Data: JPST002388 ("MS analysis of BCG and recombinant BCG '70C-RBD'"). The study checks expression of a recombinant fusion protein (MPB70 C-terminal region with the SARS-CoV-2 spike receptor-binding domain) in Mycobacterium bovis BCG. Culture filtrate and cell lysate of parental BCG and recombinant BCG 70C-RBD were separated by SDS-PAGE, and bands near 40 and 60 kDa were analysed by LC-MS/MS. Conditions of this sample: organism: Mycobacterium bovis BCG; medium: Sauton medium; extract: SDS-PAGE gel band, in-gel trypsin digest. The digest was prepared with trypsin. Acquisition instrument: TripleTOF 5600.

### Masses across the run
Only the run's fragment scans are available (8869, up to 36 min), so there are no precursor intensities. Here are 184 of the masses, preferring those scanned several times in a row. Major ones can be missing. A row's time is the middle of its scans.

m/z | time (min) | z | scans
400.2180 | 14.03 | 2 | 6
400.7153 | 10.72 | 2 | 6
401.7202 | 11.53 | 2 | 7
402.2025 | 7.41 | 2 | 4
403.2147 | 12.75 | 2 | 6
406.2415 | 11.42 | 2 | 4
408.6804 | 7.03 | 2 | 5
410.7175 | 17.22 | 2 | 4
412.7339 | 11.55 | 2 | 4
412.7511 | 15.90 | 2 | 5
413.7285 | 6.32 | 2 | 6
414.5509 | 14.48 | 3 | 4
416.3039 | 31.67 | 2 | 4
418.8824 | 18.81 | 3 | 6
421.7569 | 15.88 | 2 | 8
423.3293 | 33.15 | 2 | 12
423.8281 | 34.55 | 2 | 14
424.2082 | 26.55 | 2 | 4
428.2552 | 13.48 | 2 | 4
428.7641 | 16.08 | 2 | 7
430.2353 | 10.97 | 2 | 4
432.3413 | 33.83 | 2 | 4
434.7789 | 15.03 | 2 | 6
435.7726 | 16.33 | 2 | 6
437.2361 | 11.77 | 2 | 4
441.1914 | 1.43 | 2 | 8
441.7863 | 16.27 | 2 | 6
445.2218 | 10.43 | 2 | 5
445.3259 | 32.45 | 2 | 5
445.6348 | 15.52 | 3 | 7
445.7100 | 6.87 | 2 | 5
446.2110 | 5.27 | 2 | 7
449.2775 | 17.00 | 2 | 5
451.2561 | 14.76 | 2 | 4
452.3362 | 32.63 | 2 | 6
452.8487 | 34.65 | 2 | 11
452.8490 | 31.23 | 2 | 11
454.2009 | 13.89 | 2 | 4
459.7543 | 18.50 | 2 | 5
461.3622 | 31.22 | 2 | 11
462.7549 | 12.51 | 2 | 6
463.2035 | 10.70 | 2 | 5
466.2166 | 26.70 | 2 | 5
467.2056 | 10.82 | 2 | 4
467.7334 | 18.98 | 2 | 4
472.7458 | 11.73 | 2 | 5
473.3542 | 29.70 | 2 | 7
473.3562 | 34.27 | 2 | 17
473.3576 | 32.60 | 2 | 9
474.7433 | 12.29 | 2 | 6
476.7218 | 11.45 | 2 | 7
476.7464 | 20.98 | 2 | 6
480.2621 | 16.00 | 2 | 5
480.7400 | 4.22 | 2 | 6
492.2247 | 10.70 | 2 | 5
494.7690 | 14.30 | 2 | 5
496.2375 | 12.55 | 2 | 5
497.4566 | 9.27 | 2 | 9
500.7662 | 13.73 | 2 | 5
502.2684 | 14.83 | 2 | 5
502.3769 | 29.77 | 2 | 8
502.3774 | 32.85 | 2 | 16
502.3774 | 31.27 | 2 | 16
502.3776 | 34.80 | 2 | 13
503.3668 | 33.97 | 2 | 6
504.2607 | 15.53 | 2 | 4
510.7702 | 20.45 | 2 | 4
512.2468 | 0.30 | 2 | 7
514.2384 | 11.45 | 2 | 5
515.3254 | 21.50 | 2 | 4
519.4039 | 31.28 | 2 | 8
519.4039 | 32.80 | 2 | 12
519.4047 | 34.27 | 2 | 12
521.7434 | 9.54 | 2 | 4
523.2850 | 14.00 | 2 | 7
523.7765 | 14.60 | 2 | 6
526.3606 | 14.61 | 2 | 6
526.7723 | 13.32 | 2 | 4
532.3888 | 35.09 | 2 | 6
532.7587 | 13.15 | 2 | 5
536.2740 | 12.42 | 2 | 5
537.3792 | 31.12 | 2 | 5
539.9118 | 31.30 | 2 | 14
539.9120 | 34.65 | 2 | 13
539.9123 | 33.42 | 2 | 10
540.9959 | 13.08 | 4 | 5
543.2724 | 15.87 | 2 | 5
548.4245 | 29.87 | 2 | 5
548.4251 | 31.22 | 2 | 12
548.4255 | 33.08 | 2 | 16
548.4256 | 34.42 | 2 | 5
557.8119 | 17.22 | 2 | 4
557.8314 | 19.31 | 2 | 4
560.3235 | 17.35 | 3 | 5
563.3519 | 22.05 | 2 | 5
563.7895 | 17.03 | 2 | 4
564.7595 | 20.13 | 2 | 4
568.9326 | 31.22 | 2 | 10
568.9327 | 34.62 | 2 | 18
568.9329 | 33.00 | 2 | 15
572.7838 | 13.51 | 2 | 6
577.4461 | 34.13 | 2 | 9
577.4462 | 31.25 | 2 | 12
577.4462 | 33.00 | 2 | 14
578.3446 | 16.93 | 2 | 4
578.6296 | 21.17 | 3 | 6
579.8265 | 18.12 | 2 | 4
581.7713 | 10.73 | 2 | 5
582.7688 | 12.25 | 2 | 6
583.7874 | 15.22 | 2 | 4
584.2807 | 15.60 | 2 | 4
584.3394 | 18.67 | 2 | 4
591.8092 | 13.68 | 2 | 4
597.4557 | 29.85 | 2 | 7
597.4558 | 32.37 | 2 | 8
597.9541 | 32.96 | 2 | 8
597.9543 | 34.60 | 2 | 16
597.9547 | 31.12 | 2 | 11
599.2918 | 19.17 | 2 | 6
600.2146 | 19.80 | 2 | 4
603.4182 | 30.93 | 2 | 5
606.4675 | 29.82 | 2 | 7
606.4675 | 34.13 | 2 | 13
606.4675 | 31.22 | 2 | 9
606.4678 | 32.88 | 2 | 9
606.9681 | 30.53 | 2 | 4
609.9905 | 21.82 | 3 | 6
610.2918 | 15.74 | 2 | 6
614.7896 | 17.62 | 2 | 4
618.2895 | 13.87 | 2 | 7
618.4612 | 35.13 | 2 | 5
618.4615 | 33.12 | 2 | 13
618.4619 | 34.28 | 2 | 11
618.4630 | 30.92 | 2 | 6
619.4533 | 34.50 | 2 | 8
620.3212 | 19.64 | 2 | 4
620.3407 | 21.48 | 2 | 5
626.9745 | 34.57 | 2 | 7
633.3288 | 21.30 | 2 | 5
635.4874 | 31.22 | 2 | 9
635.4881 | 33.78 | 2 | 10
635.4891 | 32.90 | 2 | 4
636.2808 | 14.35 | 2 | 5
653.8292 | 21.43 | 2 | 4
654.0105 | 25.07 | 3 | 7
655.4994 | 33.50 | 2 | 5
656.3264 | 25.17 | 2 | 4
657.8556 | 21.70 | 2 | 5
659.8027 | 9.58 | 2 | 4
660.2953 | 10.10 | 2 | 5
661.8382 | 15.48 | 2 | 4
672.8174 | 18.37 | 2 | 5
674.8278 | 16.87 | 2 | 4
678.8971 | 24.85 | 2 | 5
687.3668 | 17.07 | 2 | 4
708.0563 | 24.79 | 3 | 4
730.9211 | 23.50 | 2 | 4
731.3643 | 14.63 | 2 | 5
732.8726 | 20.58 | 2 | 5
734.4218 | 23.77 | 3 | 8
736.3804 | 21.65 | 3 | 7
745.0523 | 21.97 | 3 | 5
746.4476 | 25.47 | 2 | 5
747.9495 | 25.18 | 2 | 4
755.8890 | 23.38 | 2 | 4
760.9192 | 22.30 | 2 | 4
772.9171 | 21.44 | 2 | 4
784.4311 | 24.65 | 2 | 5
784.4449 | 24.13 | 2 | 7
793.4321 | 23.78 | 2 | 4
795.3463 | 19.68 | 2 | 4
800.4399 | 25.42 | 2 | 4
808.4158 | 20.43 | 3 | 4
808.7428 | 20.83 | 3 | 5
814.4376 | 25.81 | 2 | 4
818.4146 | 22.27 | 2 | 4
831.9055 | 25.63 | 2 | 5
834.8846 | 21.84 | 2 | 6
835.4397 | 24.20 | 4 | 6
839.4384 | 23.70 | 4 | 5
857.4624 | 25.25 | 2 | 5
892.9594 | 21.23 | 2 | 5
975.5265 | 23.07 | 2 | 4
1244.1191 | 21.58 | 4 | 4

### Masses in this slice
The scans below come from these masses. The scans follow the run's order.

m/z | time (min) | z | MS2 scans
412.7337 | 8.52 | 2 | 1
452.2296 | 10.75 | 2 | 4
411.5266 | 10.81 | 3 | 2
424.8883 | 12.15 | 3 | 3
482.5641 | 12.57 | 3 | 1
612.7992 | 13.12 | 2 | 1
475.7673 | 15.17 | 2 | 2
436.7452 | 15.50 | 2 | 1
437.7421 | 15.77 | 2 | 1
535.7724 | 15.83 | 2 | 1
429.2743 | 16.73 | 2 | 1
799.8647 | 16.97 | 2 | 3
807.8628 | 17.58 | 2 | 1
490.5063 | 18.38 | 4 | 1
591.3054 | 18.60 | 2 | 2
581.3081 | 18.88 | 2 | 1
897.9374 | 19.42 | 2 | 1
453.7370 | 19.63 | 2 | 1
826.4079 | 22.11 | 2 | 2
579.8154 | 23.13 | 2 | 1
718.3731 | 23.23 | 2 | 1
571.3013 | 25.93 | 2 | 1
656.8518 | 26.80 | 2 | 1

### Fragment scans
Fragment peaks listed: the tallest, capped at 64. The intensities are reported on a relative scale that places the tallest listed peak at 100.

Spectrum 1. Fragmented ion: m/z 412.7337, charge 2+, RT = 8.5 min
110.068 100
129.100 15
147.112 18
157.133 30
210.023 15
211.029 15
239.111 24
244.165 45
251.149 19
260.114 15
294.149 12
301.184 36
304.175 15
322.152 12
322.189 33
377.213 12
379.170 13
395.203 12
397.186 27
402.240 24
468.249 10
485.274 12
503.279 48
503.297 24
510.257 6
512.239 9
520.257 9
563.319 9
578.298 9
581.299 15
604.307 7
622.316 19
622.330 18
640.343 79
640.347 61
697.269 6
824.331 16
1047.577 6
Sequence: ALHTTGPK
Confidence in the match: confident, 99%
What each peak is:
110.068 100 imm(H)
129.100 15 y1-H2O
147.112 18 y1
157.133 30 a2
210.023 15 ?
211.029 15 ?
239.111 24 internal HT
244.165 45 y2
251.149 19 internal LH
260.114 15 ?
294.149 12 ?
301.184 36 y3
304.175 15 b3-H2O
322.152 12 ?
322.189 33 b3
377.213 12 y7++
379.170 13 ?
395.203 12 ?
397.186 27 ?
402.240 24 ?
468.249 10 ?
485.274 12 y5-H2O
503.279 48 y5
503.297 24 ?
510.257 6 ?
512.239 9 ?
520.257 9 ?
563.319 9 ?
578.298 9 ?
581.299 15 b6
604.307 7 ?
622.316 19 ?
622.330 18 y6-H2O
640.343 79 y6
640.347 61 ?
697.269 6 ?
824.331 16 ?
1047.577 6 ?

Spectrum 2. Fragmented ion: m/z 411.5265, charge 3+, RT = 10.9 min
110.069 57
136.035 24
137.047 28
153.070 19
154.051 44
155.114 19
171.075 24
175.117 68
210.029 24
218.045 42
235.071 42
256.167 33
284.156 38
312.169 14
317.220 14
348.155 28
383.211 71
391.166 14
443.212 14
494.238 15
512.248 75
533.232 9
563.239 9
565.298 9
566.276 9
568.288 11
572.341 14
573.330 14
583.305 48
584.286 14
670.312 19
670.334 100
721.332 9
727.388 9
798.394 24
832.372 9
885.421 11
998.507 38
Sequence: SM(ox)LSQSAEAHR
Confidence in the match: confident, 99%
What each peak is:
110.069 57 imm(H)
136.035 24 ?
137.047 28 ?
153.070 19 ?
154.051 44 ?
155.114 19 ?
171.075 24 b2-CH4SO
175.117 68 y1
210.029 24 ?
218.045 42 ?
235.071 42 b2
256.167 33 ?
284.156 38 ?
312.169 14 ?
317.220 14 ?
348.155 28 b3
383.211 71 y3
391.166 14 ?
443.212 14 y8++
494.238 15 y4-H2O
512.248 75 y4
533.232 9 ?
563.239 9 b5
565.298 9 ?
566.276 9 y5-NH3
568.288 11 ?
572.341 14 ?
573.330 14 ?
583.305 48 y5
584.286 14 ?
670.312 19 ?
670.334 100 y6
721.332 9 b7
727.388 9 ?
798.394 24 y7
832.372 9 ?
885.421 11 y8
998.507 38 y9

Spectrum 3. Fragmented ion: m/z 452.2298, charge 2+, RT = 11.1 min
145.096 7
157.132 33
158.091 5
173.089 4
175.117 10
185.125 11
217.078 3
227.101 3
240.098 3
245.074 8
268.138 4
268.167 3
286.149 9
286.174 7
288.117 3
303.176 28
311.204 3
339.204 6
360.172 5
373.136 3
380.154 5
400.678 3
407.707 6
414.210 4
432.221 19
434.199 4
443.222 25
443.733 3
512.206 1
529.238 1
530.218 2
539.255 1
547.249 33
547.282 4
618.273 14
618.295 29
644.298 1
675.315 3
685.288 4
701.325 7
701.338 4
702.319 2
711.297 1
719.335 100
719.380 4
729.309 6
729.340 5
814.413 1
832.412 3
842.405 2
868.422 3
Sequence: ALTADEQR
Confidence in the match: confident, 99%
What each peak is:
145.096 7 ?
157.132 33 a2
158.091 5 y1-NH3
173.089 4 ?
175.117 10 y1
185.125 11 ?
217.078 3 ?
227.101 3 ?
240.098 3 ?
245.074 8 ?
268.138 4 ?
268.167 3 b3-H2O
286.149 9 y2-NH3
286.174 7 b3
288.117 3 internal TAD
303.176 28 y2
311.204 3 ?
339.204 6 b4-H2O
360.172 5 y6++
373.136 3 internal DEQ
380.154 5 ?
400.678 3 ?
407.707 6 y7-H2O++
414.210 4 y3-H2O
432.221 19 y3
434.199 4 ?
443.222 25 p-H2O++
443.733 3 ?
512.206 1 ?
529.238 1 y4-H2O
530.218 2 y4-NH3
539.255 1 ?
547.249 33 y4
547.282 4 ?
618.273 14 ?
618.295 29 y5
644.298 1 ?
675.315 3 ?
685.288 4 ?
701.325 7 y6-H2O
701.338 4 ?
702.319 2 y6-NH3
711.297 1 ?
719.335 100 y6
719.380 4 ?
729.309 6 ?
729.340 5 b7
814.413 1 y7-H2O
832.412 3 y7
842.405 2 ?
868.422 3 ?

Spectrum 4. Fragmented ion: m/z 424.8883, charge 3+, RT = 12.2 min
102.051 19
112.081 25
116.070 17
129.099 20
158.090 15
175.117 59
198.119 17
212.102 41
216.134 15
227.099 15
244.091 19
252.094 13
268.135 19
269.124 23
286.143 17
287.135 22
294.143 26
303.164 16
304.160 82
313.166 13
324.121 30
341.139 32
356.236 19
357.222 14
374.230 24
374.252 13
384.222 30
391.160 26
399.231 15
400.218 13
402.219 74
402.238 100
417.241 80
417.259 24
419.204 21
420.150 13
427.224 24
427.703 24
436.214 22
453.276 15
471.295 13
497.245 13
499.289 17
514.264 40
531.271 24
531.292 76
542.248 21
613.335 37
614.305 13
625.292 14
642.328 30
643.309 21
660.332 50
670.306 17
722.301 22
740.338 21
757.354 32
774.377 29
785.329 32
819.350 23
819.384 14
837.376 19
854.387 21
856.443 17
Sequence: KSSVPNENIER
Confidence in the match: confident, 99%
What each peak is:
102.051 19 ?
112.081 25 ?
116.070 17 ?
129.099 20 ?
158.090 15 y1-NH3
175.117 59 y1
198.119 17 ?
212.102 41 internal PN
216.134 15 b2
227.099 15 ?
244.091 19 internal NE
252.094 13 ?
268.135 19 ?
269.124 23 ?
286.143 17 b3-NH3
287.135 22 y2-NH3
294.143 26 ?
303.164 16 b3
304.160 82 y2
313.166 13 ?
324.121 30 ?
341.139 32 ?
356.236 19 ?
357.222 14 ?
374.230 24 ?
374.252 13 ?
384.222 30 b4-H2O
391.160 26 ?
399.231 15 y3-H2O
400.218 13 y3-NH3
402.219 74 ?
402.238 100 b4
417.241 80 y3
417.259 24 ?
419.204 21 ?
420.150 13 ?
427.224 24 ?
427.703 24 y7-NH3++
436.214 22 y7++
453.276 15 ?
471.295 13 a5
497.245 13 ?
499.289 17 b5
514.264 40 y4-NH3
531.271 24 ?
531.292 76 y4
542.248 21 ?
613.335 37 b6
614.305 13 ?
625.292 14 ?
642.328 30 y5-H2O
643.309 21 y5-NH3
660.332 50 y5
670.306 17 ?
722.301 22 ?
740.338 21 ?
757.354 32 y6-NH3
774.377 29 y6
785.329 32 ?
819.350 23 ?
819.384 14 ?
837.376 19 ?
854.387 21 y7-NH3
856.443 17 ?

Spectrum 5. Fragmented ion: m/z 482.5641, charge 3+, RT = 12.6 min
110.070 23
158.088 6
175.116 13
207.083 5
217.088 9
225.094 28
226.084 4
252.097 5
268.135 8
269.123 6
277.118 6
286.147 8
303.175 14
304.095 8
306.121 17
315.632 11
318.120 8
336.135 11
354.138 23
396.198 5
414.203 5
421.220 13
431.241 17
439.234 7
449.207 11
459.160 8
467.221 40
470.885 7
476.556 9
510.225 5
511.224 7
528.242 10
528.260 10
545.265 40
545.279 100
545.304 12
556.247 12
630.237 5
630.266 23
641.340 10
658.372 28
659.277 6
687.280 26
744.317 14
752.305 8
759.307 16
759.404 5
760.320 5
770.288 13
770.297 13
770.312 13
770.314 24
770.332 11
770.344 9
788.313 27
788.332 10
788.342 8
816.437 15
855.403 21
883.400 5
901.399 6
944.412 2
Sequence: HSEIM(diox)GTINQQR
Confidence in the match: probable, 90%
What each peak is:
110.070 23 imm(H)
158.088 6 ?
175.116 13 y1
207.083 5 ?
217.088 9 ?
225.094 28 b2
226.084 4 ?
252.097 5 ?
268.135 8 ?
269.123 6 ?
277.118 6 ?
286.147 8 y2-NH3
303.175 14 y2
304.095 8 ?
306.121 17 ?
315.632 11 b5++
318.120 8 ?
336.135 11 b3-H2O
354.138 23 b3
396.198 5 ?
414.203 5 y3-NH3
421.220 13 ?
431.241 17 y3
439.234 7 ?
449.207 11 b4-H2O
459.160 8 ?
467.221 40 b4
470.885 7 ?
476.556 9 p-H2O+++
510.225 5 ?
511.224 7 ?
528.242 10 ?
528.260 10 y4-NH3
545.265 40 ?
545.279 100 y4
545.304 12 ?
556.247 12 ?
630.237 5 ?
630.266 23 b5
641.340 10 y5-NH3
658.372 28 y5
659.277 6 a6
687.280 26 b6
744.317 14 ?
752.305 8 ?
759.307 16 ?
759.404 5 y6
760.320 5 ?
770.288 13 ?
770.297 13 ?
770.312 13 ?
770.314 24 b7-H2O
770.332 11 ?
770.344 9 ?
788.313 27 ?
788.332 10 b7
788.342 8 ?
816.437 15 y7
855.403 21 ?
883.400 5 b8-H2O
901.399 6 b8
944.412 2 ?

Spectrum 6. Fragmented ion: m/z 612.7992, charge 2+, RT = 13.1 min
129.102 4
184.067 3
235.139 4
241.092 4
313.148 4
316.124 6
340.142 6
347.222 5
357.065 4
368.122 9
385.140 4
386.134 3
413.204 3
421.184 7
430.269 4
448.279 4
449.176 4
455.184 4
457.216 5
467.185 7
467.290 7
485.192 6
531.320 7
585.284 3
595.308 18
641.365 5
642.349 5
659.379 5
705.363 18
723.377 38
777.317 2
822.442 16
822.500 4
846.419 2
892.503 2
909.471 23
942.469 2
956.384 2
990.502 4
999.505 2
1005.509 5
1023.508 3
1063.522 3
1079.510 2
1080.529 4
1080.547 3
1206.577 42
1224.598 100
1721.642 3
Sequence: GSGNSVQM(ox)TLSK
Confidence in the match: confident, 99%
What each peak is:
129.102 4 y1-H2O
184.067 3 ?
235.139 4 ?
241.092 4 ?
313.148 4 ?
316.124 6 b4
340.142 6 ?
347.222 5 y3
357.065 4 ?
368.122 9 ?
385.140 4 b5-H2O
386.134 3 b5-NH3
413.204 3 ?
421.184 7 ?
430.269 4 y4-H2O
448.279 4 y4
449.176 4 ?
455.184 4 ?
457.216 5 ?
467.185 7 ?
467.290 7 ?
485.192 6 b6-NH3
531.320 7 ?
585.284 3 ?
595.308 18 y5
641.365 5 ?
642.349 5 ?
659.379 5 ?
705.363 18 y6-H2O
723.377 38 y6
777.317 2 b8
822.442 16 y7
822.500 4 ?
846.419 2 ?
892.503 2 ?
909.471 23 y8
942.469 2 ?
956.384 2 ?
990.502 4 ?
999.505 2 ?
1005.509 5 y9-H2O
1023.508 3 y9
1063.522 3 y10-NH3
1079.510 2 ?
1080.529 4 y10
1080.547 3 ?
1206.577 42 ?
1224.598 100 ?
1721.642 3 ?

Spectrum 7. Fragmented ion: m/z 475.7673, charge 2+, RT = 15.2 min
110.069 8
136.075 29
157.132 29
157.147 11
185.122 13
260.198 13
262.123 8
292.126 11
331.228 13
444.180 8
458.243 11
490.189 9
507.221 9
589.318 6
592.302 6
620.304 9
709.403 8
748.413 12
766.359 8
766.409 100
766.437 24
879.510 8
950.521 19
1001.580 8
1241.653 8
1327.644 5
Sequence: AIGSYQAIK
Confidence in the match: probable, 95%
What each peak is:
110.069 8 ?
136.075 29 imm(Y)
157.132 29 a2
157.147 11 ?
185.122 13 ?
260.198 13 y2
262.123 8 ?
292.126 11 ?
331.228 13 y3
444.180 8 ?
458.243 11 ?
490.189 9 ?
507.221 9 ?
589.318 6 ?
592.302 6 ?
620.304 9 b6
709.403 8 ?
748.413 12 y7-H2O
766.359 8 ?
766.409 100 y7
766.437 24 ?
879.510 8 y8
950.521 19 ?
1001.580 8 ?
1241.653 8 ?
1327.644 5 ?

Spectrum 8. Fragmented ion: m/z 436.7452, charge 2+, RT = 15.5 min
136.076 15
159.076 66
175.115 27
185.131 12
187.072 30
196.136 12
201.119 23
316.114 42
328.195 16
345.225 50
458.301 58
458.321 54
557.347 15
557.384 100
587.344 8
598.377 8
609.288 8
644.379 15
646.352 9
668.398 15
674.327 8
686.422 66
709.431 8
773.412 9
Sequence: DAEVIAVR
Confidence in the match: confident, 99%
What each peak is:
136.076 15 ?
159.076 66 a2
175.115 27 ?
185.131 12 internal IA
187.072 30 b2
196.136 12 ?
201.119 23 ?
316.114 42 b3
328.195 16 y3-NH3
345.225 50 y3
458.301 58 ?
458.321 54 ?
557.347 15 ?
557.384 100 y5
587.344 8 ?
598.377 8 ?
609.288 8 ?
644.379 15 ?
646.352 9 ?
668.398 15 ?
674.327 8 ?
686.422 66 y6
709.431 8 ?
773.412 9 ?

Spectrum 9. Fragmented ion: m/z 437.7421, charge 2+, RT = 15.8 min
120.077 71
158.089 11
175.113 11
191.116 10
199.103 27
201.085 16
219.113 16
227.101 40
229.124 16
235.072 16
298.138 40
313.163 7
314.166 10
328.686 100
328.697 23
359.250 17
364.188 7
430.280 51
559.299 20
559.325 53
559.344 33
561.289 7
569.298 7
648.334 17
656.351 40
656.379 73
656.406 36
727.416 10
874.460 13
Sequence: FAPEAIAR
Confidence in the match: confident, 99%
What each peak is:
120.077 71 ?
158.089 11 ?
175.113 11 ?
191.116 10 ?
199.103 27 ?
201.085 16 ?
219.113 16 b2
227.101 40 ?
229.124 16 ?
235.072 16 ?
298.138 40 ?
313.163 7 ?
314.166 10 ?
328.686 100 ?
328.697 23 y6++
359.250 17 ?
364.188 7 ?
430.280 51 y4
559.299 20 ?
559.325 53 y5
559.344 33 ?
561.289 7 ?
569.298 7 ?
648.334 17 ?
656.351 40 ?
656.379 73 y6
656.406 36 ?
727.416 10 y7
874.460 13 ?

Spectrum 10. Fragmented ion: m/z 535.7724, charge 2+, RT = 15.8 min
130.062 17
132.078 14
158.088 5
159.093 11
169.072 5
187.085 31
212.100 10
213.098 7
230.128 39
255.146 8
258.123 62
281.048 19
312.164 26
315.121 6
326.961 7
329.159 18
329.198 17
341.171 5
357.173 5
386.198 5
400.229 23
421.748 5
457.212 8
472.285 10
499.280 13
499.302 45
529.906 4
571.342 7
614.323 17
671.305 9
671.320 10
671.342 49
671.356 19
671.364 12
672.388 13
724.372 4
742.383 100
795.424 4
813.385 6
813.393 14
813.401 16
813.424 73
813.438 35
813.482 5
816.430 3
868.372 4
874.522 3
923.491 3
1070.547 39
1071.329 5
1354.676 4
Sequence: AWAAGDVAPGR
Confidence in the match: confident, 99%
What each peak is:
130.062 17 ?
132.078 14 ?
158.088 5 ?
159.093 11 imm(W)
169.072 5 ?
187.085 31 ?
212.100 10 ?
213.098 7 ?
230.128 39 a2
255.146 8 ?
258.123 62 b2
281.048 19 ?
312.164 26 y3-NH3
315.121 6 ?
326.961 7 ?
329.159 18 b3
329.198 17 y3
341.171 5 ?
357.173 5 ?
386.198 5 ?
400.229 23 y4
421.748 5 ?
457.212 8 b5
472.285 10 ?
499.280 13 ?
499.302 45 y5
529.906 4 ?
571.342 7 ?
614.323 17 y6
671.305 9 ?
671.320 10 b7
671.342 49 y7
671.356 19 ?
671.364 12 ?
672.388 13 ?
724.372 4 y8-H2O
742.383 100 y8
795.424 4 y9-H2O
813.385 6 ?
813.393 14 ?
813.401 16 ?
813.424 73 y9
813.438 35 ?
813.482 5 ?
816.430 3 ?
868.372 4 ?
874.522 3 ?
923.491 3 ?
1070.547 39 ?
1071.329 5 ?
1354.676 4 ?

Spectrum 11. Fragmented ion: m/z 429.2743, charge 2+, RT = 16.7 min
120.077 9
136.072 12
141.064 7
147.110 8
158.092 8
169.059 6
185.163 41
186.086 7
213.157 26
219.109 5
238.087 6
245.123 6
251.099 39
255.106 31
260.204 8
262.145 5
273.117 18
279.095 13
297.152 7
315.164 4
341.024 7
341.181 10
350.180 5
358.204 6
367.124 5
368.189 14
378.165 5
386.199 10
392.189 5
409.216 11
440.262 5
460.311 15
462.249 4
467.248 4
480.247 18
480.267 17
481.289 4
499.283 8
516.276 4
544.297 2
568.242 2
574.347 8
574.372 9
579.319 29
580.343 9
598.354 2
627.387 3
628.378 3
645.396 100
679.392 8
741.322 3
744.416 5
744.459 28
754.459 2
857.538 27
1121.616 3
Sequence: LVANSLIK
Confidence in the match: confident, 99%
What each peak is:
120.077 9 ?
136.072 12 ?
141.064 7 ?
147.110 8 y1
158.092 8 ?
169.059 6 ?
185.163 41 a2
186.086 7 ?
213.157 26 b2
219.109 5 ?
238.087 6 ?
245.123 6 ?
251.099 39 ?
255.106 31 internal ANS-H2O
260.204 8 ?
262.145 5 ?
273.117 18 internal ANS
279.095 13 ?
297.152 7 internal NSL-H2O
315.164 4 internal NSL
341.024 7 ?
341.181 10 ?
350.180 5 ?
358.204 6 ?
367.124 5 ?
368.189 14 ?
378.165 5 ?
386.199 10 internal ANSL
392.189 5 ?
409.216 11 ?
440.262 5 ?
460.311 15 y4
462.249 4 ?
467.248 4 ?
480.247 18 ?
480.267 17 ?
481.289 4 ?
499.283 8 ?
516.276 4 ?
544.297 2 ?
568.242 2 ?
574.347 8 y5
574.372 9 ?
579.319 29 ?
580.343 9 b6-H2O
598.354 2 b6
627.387 3 y6-H2O
628.378 3 y6-NH3
645.396 100 y6
679.392 8 ?
741.322 3 ?
744.416 5 ?
744.459 28 y7
754.459 2 ?
857.538 27 p
1121.616 3 ?

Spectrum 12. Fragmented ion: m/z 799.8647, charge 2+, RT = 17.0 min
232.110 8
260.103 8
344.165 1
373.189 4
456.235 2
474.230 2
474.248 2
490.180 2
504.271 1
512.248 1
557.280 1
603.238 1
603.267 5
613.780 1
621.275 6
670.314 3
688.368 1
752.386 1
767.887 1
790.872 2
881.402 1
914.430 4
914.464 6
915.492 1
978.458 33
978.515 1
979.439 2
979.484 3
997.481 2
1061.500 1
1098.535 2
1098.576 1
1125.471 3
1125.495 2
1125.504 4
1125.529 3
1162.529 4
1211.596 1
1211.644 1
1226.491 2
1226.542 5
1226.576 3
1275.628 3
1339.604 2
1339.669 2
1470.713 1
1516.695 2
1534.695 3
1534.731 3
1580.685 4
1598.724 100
Sequence: C(cam)VLTM(ox)PETM(ox)SLER
Confidence in the match: confident, 99%
What each peak is:
232.110 8 a2
260.103 8 b2
344.165 1 ?
373.189 4 b3
456.235 2 b4-H2O
474.230 2 b4
474.248 2 ?
490.180 2 ?
504.271 1 y4
512.248 1 ?
557.280 1 ?
603.238 1 ?
603.267 5 b5-H2O
613.780 1 y10++
621.275 6 b5
670.314 3 y11++
688.368 1 ?
752.386 1 ?
767.887 1 ?
790.872 2 p-H2O++
881.402 1 y7
914.430 4 ?
914.464 6 ?
915.492 1 ?
978.458 33 y8
978.515 1 ?
979.439 2 ?
979.484 3 ?
997.481 2 ?
1061.500 1 ?
1098.535 2 ?
1098.576 1 ?
1125.471 3 ?
1125.495 2 y9
1125.504 4 ?
1125.529 3 ?
1162.529 4 ?
1211.596 1 ?
1211.644 1 ?
1226.491 2 ?
1226.542 5 y10
1226.576 3 ?
1275.628 3 y11-CH4SO
1339.604 2 y11
1339.669 2 ?
1470.713 1 ?
1516.695 2 ?
1534.695 3 ?
1534.731 3 ?
1580.685 4 ?
1598.724 100 p

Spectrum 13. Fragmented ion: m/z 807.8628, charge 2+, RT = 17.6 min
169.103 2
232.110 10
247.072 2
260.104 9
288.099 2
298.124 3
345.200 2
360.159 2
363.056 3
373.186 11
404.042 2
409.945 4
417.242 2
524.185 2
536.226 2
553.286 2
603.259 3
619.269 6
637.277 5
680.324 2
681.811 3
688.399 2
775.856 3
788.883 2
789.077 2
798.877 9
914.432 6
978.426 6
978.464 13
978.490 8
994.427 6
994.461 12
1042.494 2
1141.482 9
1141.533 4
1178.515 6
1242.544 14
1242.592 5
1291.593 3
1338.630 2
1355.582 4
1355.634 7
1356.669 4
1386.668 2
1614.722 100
Sequence: C(cam)VLTM(diox)PETM(ox)SLER
Confidence in the match: possible, 40%
What each peak is:
169.103 2 ?
232.110 10 a2
247.072 2 ?
260.104 9 b2
288.099 2 ?
298.124 3 ?
345.200 2 a3
360.159 2 ?
363.056 3 ?
373.186 11 b3
404.042 2 ?
409.945 4 ?
417.242 2 y3
524.185 2 ?
536.226 2 ?
553.286 2 ?
603.259 3 ?
619.269 6 b5-H2O
637.277 5 b5
680.324 2 ?
681.811 3 ?
688.399 2 ?
775.856 3 ?
788.883 2 ?
789.077 2 ?
798.877 9 ?
914.432 6 ?
978.426 6 ?
978.464 13 y8
978.490 8 ?
994.427 6 ?
994.461 12 ?
1042.494 2 ?
1141.482 9 y9
1141.533 4 ?
1178.515 6 ?
1242.544 14 y10
1242.592 5 ?
1291.593 3 ?
1338.630 2 ?
1355.582 4 ?
1355.634 7 y11
1356.669 4 ?
1386.668 2 ?
1614.722 100 p

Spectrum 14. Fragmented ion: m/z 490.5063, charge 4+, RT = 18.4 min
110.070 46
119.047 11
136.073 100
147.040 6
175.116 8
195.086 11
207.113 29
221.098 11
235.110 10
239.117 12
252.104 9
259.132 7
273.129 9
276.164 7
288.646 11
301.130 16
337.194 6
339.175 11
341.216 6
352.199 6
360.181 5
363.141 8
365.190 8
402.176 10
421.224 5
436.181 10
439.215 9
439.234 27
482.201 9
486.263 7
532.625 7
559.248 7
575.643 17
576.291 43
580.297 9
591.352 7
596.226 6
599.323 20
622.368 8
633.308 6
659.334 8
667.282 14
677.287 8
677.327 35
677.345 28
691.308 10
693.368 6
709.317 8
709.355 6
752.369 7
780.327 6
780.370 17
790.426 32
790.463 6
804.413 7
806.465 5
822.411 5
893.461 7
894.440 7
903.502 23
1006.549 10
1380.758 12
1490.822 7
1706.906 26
Sequence: YAESQHGGILLITHYTR
Confidence in the match: confident, 99%
What each peak is:
110.070 46 imm(H)
119.047 11 ?
136.073 100 imm(Y)
147.040 6 ?
175.116 8 y1
195.086 11 ?
207.113 29 a2
221.098 11 ?
235.110 10 b2
239.117 12 internal TH
252.104 9 ?
259.132 7 ?
273.129 9 ?
276.164 7 y2
288.646 11 y4++
301.130 16 internal HY
337.194 6 ?
339.175 11 y5++
341.216 6 ?
352.199 6 internal ITH
360.181 5 ?
363.141 8 ?
365.190 8 ?
402.176 10 internal THY
421.224 5 y3-H2O
436.181 10 ?
439.215 9 ?
439.234 27 y3
482.201 9 internal ESQH
486.263 7 ?
532.625 7 y14+++
559.248 7 ?
575.643 17 y15+++
576.291 43 y4
580.297 9 ?
591.352 7 ?
596.226 6 ?
599.323 20 y16+++
622.368 8 y11++
633.308 6 ?
659.334 8 y5-H2O
667.282 14 ?
677.287 8 ?
677.327 35 ?
677.345 28 y5
691.308 10 ?
693.368 6 ?
709.317 8 ?
709.355 6 ?
752.369 7 b14-NH3++
780.327 6 ?
780.370 17 ?
790.426 32 y6
790.463 6 ?
804.413 7 ?
806.465 5 ?
822.411 5 ?
893.461 7 ?
894.440 7 ?
903.502 23 y7
1006.549 10 ?
1380.758 12 y12
1490.822 7 y13-H2O
1706.906 26 y15-H2O

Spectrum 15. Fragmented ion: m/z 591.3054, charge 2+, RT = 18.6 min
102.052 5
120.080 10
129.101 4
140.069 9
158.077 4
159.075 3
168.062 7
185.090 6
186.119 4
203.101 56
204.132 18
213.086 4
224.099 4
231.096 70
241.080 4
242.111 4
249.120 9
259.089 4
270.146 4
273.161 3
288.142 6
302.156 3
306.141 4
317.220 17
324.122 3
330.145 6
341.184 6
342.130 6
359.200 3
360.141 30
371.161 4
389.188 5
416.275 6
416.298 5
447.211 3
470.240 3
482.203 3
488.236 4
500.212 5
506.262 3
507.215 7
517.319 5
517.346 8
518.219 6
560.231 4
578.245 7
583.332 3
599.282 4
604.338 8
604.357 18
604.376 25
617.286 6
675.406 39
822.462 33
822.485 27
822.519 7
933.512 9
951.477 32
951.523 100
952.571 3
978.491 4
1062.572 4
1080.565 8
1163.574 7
Sequence: TEEFASTVLGK
Confidence in the match: confident, 99%
What each peak is:
102.052 5 ?
120.080 10 imm(F)
129.101 4 ?
140.069 9 ?
158.077 4 ?
159.075 3 ?
168.062 7 ?
185.090 6 ?
186.119 4 ?
203.101 56 a2
204.132 18 y2
213.086 4 b2-H2O
224.099 4 ?
231.096 70 b2
241.080 4 ?
242.111 4 ?
249.120 9 ?
259.089 4 ?
270.146 4 ?
273.161 3 ?
288.142 6 ?
302.156 3 ?
306.141 4 ?
317.220 17 y3
324.122 3 ?
330.145 6 ?
341.184 6 ?
342.130 6 b3-H2O
359.200 3 ?
360.141 30 b3
371.161 4 ?
389.188 5 ?
416.275 6 ?
416.298 5 ?
447.211 3 ?
470.240 3 ?
482.203 3 ?
488.236 4 ?
500.212 5 ?
506.262 3 ?
507.215 7 b4
517.319 5 ?
517.346 8 ?
518.219 6 ?
560.231 4 b5-H2O
578.245 7 b5
583.332 3 ?
599.282 4 ?
604.338 8 ?
604.357 18 ?
604.376 25 y6
617.286 6 ?
675.406 39 y7
822.462 33 y8
822.485 27 ?
822.519 7 ?
933.512 9 y9-H2O
951.477 32 ?
951.523 100 y9
952.571 3 ?
978.491 4 b9
1062.572 4 ?
1080.565 8 y10
1163.574 7 ?

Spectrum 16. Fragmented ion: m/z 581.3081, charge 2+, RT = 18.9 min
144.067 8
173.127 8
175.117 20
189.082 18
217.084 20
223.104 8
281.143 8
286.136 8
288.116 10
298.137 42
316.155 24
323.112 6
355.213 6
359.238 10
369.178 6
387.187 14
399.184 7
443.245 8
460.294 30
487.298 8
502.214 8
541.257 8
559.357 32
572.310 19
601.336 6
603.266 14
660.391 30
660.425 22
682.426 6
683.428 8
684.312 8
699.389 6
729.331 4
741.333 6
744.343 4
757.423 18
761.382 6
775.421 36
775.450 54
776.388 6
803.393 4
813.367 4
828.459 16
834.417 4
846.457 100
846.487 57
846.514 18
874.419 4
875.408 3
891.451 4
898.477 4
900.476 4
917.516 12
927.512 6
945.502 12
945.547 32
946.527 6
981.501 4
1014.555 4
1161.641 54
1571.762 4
Sequence: DTVADTVTALR
Confidence in the match: confident, 99%
What each peak is:
144.067 8 ?
173.127 8 ?
175.117 20 y1
189.082 18 ?
217.084 20 b2
223.104 8 ?
281.143 8 ?
286.136 8 ?
288.116 10 ?
298.137 42 b3-H2O
316.155 24 b3
323.112 6 ?
355.213 6 ?
359.238 10 y3
369.178 6 b4-H2O
387.187 14 b4
399.184 7 ?
443.245 8 ?
460.294 30 y4
487.298 8 ?
502.214 8 b5
541.257 8 ?
559.357 32 y5
572.310 19 p-H2O++
601.336 6 ?
603.266 14 b6
660.391 30 y6
660.425 22 ?
682.426 6 ?
683.428 8 ?
684.312 8 b7-H2O
699.389 6 ?
729.331 4 ?
741.333 6 ?
744.343 4 ?
757.423 18 y7-H2O
761.382 6 ?
775.421 36 y7
775.450 54 ?
776.388 6 ?
803.393 4 b8
813.367 4 ?
828.459 16 y8-H2O
834.417 4 ?
846.457 100 y8
846.487 57 ?
846.514 18 ?
874.419 4 b9
875.408 3 ?
891.451 4 ?
898.477 4 ?
900.476 4 ?
917.516 12 ?
927.512 6 y9-H2O
945.502 12 ?
945.547 32 y9
946.527 6 ?
981.501 4 ?
1014.555 4 ?
1161.641 54 ?
1571.762 4 ?

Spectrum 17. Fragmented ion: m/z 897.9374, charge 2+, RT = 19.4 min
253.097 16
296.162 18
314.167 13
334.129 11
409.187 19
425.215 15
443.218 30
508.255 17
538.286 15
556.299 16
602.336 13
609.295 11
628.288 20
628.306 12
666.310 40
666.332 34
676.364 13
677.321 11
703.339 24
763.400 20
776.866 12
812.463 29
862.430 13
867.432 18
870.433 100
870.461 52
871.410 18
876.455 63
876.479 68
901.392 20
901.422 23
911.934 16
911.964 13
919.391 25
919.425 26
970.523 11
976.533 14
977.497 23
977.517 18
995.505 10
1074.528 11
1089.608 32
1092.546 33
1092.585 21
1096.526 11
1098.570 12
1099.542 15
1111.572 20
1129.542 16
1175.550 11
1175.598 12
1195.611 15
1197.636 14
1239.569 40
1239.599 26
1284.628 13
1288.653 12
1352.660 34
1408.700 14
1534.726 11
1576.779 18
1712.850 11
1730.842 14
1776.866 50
Sequence: EIAEIM(ox)DTPIGTVM(ox)SR
Confidence in the match: probable, 90%
What each peak is:
253.097 16 ?
296.162 18 b3-H2O
314.167 13 b3
334.129 11 ?
409.187 19 y3
425.215 15 ?
443.218 30 b4
508.255 17 y4
538.286 15 b5-H2O
556.299 16 b5
602.336 13 ?
609.295 11 y5
628.288 20 ?
628.306 12 ?
666.310 40 ?
666.332 34 y6
676.364 13 ?
677.321 11 ?
703.339 24 b6
763.400 20 ?
776.866 12 y14++
812.463 29 y8-CH4SO
862.430 13 ?
867.432 18 ?
870.433 100 ?
870.461 52 ?
871.410 18 ?
876.455 63 y8
876.479 68 ?
901.392 20 b8-H2O
901.422 23 ?
911.934 16 ?
911.964 13 ?
919.391 25 b8
919.425 26 ?
970.523 11 ?
976.533 14 ?
977.497 23 ?
977.517 18 y9
995.505 10 ?
1074.528 11 y10-H2O
1089.608 32 ?
1092.546 33 y10
1092.585 21 ?
1096.526 11 ?
1098.570 12 ?
1099.542 15 ?
1111.572 20 ?
1129.542 16 b10
1175.550 11 ?
1175.598 12 ?
1195.611 15 ?
1197.636 14 ?
1239.569 40 y11
1239.599 26 ?
1284.628 13 ?
1288.653 12 y12-CH4SO
1352.660 34 y12
1408.700 14 ?
1534.726 11 y14-H2O
1576.779 18 ?
1712.850 11 ?
1730.842 14 ?
1776.866 50 ?

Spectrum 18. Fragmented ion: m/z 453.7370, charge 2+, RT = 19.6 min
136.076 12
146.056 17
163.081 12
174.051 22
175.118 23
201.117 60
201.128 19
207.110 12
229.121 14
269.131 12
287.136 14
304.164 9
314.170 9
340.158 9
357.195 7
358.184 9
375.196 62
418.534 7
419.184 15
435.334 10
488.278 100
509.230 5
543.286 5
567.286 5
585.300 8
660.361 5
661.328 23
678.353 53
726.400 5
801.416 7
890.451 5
Sequence: SSMILEAR
Confidence in the match: possible, 50%
What each peak is:
136.076 12 ?
146.056 17 ?
163.081 12 ?
174.051 22 ?
175.118 23 y1
201.117 60 ?
201.128 19 ?
207.110 12 ?
229.121 14 ?
269.131 12 ?
287.136 14 ?
304.164 9 ?
314.170 9 internal LEA
340.158 9 ?
357.195 7 ?
358.184 9 ?
375.196 62 y3
418.534 7 ?
419.184 15 ?
435.334 10 ?
488.278 100 y4
509.230 5 ?
543.286 5 ?
567.286 5 ?
585.300 8 ?
660.361 5 ?
661.328 23 b6
678.353 53 ?
726.400 5 ?
801.416 7 y7-H2O
890.451 5 ?

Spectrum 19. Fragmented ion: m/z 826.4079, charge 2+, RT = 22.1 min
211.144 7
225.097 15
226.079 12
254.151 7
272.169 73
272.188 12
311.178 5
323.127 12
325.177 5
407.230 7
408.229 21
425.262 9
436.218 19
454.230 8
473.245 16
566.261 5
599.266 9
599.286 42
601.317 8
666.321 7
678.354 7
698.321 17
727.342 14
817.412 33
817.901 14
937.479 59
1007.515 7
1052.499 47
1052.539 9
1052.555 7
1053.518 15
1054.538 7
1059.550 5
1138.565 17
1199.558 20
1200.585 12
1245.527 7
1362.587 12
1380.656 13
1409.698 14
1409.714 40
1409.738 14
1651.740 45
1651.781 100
Sequence: QNPIFDPLQPDDPR
Confidence in the match: confident, 99%
What each peak is:
211.144 7 internal PI
225.097 15 b2-H2O
226.079 12 b2-NH3
254.151 7 ?
272.169 73 y2
272.188 12 ?
311.178 5 ?
323.127 12 ?
325.177 5 ?
407.230 7 ?
408.229 21 ?
425.262 9 ?
436.218 19 b4-NH3
454.230 8 internal DPLQ
473.245 16 ?
566.261 5 ?
599.266 9 ?
599.286 42 y5
601.317 8 ?
666.321 7 ?
678.354 7 ?
698.321 17 b6-NH3
727.342 14 y6
817.412 33 p-H2O++
817.901 14 p-NH3++
937.479 59 y8
1007.515 7 ?
1052.499 47 y9
1052.539 9 ?
1052.555 7 ?
1053.518 15 b9
1054.538 7 ?
1059.550 5 ?
1138.565 17 ?
1199.558 20 y10
1200.585 12 ?
1245.527 7 ?
1362.587 12 ?
1380.656 13 b12
1409.698 14 y12
1409.714 40 ?
1409.738 14 ?
1651.740 45 ?
1651.781 100 ?

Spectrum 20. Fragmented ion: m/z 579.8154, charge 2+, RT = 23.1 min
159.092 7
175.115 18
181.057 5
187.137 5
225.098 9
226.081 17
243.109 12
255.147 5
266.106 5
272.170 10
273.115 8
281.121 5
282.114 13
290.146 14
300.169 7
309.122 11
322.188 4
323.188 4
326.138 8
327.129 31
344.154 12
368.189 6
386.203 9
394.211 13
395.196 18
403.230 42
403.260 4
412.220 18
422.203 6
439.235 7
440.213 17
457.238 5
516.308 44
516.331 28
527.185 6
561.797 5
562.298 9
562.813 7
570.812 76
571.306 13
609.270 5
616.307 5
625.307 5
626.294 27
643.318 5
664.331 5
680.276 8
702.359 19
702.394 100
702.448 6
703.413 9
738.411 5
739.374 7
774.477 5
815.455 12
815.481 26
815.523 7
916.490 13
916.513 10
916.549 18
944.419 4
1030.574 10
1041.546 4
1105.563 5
Sequence: QNTLWLLDR
Confidence in the match: confident, 99%
What each peak is:
159.092 7 imm(W)
175.115 18 ?
181.057 5 ?
187.137 5 ?
225.098 9 b2-H2O
226.081 17 b2-NH3
243.109 12 b2
255.147 5 ?
266.106 5 ?
272.170 10 ?
273.115 8 y2-NH3
281.121 5 ?
282.114 13 ?
290.146 14 y2
300.169 7 internal LW
309.122 11 ?
322.188 4 ?
323.188 4 ?
326.138 8 ?
327.129 31 b3-NH3
344.154 12 b3
368.189 6 ?
386.203 9 y3-NH3
394.211 13 ?
395.196 18 ?
403.230 42 y3
403.260 4 ?
412.220 18 ?
422.203 6 ?
439.235 7 b4-H2O
440.213 17 b4-NH3
457.238 5 b4
516.308 44 y4
516.331 28 ?
527.185 6 ?
561.797 5 ?
562.298 9 ?
562.813 7 ?
570.812 76 p-H2O++
571.306 13 p-NH3++
609.270 5 ?
616.307 5 ?
625.307 5 b5-H2O
626.294 27 b5-NH3
643.318 5 b5
664.331 5 ?
680.276 8 ?
702.359 19 ?
702.394 100 y5
702.448 6 ?
703.413 9 ?
738.411 5 ?
739.374 7 b6-NH3
774.477 5 ?
815.455 12 ?
815.481 26 y6
815.523 7 ?
916.490 13 ?
916.513 10 y7
916.549 18 ?
944.419 4 ?
1030.574 10 y8
1041.546 4 ?
1105.563 5 ?

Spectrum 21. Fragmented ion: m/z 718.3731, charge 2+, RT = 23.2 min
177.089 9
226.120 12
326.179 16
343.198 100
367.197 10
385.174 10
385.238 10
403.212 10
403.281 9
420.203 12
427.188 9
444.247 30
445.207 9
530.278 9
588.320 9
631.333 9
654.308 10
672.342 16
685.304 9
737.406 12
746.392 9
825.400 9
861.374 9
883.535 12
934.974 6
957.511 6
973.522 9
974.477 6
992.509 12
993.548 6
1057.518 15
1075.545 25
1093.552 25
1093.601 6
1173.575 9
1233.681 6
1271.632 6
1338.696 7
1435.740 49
Sequence: M(ox)TTITSLDLTPQV
Confidence in the match: probable, 90%
What each peak is:
177.089 9 ?
226.120 12 ?
326.179 16 ?
343.198 100 y3
367.197 10 ?
385.174 10 ?
385.238 10 ?
403.212 10 ?
403.281 9 ?
420.203 12 ?
427.188 9 ?
444.247 30 y4
445.207 9 b4-H2O
530.278 9 ?
588.320 9 ?
631.333 9 ?
654.308 10 ?
672.342 16 ?
685.304 9 ?
737.406 12 ?
746.392 9 ?
825.400 9 ?
861.374 9 ?
883.535 12 ?
934.974 6 ?
957.511 6 ?
973.522 9 y9
974.477 6 b9-H2O
992.509 12 b9
993.548 6 ?
1057.518 15 ?
1075.545 25 b10-H2O
1093.552 25 b10
1093.601 6 ?
1173.575 9 ?
1233.681 6 ?
1271.632 6 ?
1338.696 7 ?
1435.740 49 p

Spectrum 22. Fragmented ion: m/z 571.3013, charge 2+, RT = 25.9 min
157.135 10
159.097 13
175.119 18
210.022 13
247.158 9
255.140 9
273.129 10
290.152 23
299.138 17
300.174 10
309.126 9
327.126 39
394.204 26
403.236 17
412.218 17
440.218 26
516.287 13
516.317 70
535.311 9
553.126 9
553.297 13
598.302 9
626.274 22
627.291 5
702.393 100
Relative to scan 20, the neutral mass is about 17.03 Da lighter. Recurring here: that scan's y3, y4 and y5. Moved by the same mass: that scan's b3 to 327.126, b4 to 440.218.
Sequence: (pyro)-QNTLWLLDR
Confidence in the match: confident, 99%
What each peak is:
157.135 10 ?
159.097 13 ?
175.119 18 y1
210.022 13 ?
247.158 9 ?
255.140 9 ?
273.129 10 ?
290.152 23 ?
299.138 17 a3
300.174 10 internal LW
309.126 9 ?
327.126 39 b3
394.204 26 ?
403.236 17 y3
412.218 17 a4
440.218 26 b4
516.287 13 ?
516.317 70 y4
535.311 9 ?
553.126 9 ?
553.297 13 ?
598.302 9 ?
626.274 22 ?
627.291 5 ?
702.393 100 y5

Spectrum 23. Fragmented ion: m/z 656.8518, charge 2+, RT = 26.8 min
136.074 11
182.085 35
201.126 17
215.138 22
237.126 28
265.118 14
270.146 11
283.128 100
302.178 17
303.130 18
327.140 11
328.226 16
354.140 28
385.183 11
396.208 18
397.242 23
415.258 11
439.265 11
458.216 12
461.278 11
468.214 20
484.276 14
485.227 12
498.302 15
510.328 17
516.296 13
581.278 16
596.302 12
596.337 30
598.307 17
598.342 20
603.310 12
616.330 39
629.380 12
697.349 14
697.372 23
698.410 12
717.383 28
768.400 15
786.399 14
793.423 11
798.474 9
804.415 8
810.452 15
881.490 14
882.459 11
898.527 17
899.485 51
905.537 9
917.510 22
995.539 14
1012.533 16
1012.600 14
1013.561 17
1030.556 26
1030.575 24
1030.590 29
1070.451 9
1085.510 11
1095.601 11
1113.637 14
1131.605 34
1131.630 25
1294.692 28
Sequence: TNSSLLTSILTY
Confidence in the match: confident, 99%
What each peak is:
136.074 11 imm(Y)
182.085 35 y1
201.126 17 ?
215.138 22 internal LT
237.126 28 ?
265.118 14 y2-H2O
270.146 11 ?
283.128 100 y2
302.178 17 ?
303.130 18 b3
327.140 11 ?
328.226 16 ?
354.140 28 ?
385.183 11 ?
396.208 18 y3
397.242 23 ?
415.258 11 internal SLLT
439.265 11 ?
458.216 12 ?
461.278 11 ?
468.214 20 ?
484.276 14 ?
485.227 12 b5-H2O
498.302 15 ?
510.328 17 ?
516.296 13 ?
581.278 16 ?
596.302 12 ?
596.337 30 y5
598.307 17 ?
598.342 20 ?
603.310 12 ?
616.330 39 b6
629.380 12 ?
697.349 14 ?
697.372 23 y6
698.410 12 ?
717.383 28 b7
768.400 15 ?
786.399 14 b8-H2O
793.423 11 ?
798.474 9 ?
804.415 8 b8
810.452 15 y7
881.490 14 ?
882.459 11 ?
898.527 17 ?
899.485 51 b9-H2O
905.537 9 y8-H2O
917.510 22 b9
995.539 14 ?
1012.533 16 ?
1012.600 14 ?
1013.561 17 b10-NH3
1030.556 26 ?
1030.575 24 b10
1030.590 29 ?
1070.451 9 ?
1085.510 11 ?
1095.601 11 ?
1113.637 14 b11-H2O
1131.605 34 ?
1131.630 25 b11
1294.692 28 ?

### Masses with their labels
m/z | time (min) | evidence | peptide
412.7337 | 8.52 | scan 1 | ALHTTGPK
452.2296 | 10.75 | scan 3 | ALTADEQR
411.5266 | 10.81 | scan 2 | SM(ox)LSQSAEAHR
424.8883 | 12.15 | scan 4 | KSSVPNENIER
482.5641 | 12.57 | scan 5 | HSEIM(diox)GTINQQR
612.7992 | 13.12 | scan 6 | GSGNSVQM(ox)TLSK
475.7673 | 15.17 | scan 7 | AIGSYQAIK
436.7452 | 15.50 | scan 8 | DAEVIAVR
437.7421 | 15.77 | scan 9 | FAPEAIAR
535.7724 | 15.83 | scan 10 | AWAAGDVAPGR
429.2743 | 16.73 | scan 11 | LVANSLIK
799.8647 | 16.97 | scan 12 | C(cam)VLTM(ox)PETM(ox)SLER
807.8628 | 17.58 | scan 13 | C(cam)VLTM(diox)PETM(ox)SLER (only a guess)
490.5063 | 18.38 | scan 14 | YAESQHGGILLITHYTR
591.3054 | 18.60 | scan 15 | TEEFASTVLGK
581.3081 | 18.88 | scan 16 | DTVADTVTALR
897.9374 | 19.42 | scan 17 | EIAEIM(ox)DTPIGTVM(ox)SR
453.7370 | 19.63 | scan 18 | SSMILEAR (only a guess)
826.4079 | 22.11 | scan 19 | QNPIFDPLQPDDPR
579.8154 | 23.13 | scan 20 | QNTLWLLDR
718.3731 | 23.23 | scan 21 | M(ox)TTITSLDLTPQV
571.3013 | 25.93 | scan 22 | (pyro)-QNTLWLLDR
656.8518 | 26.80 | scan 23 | TNSSLLTSILTY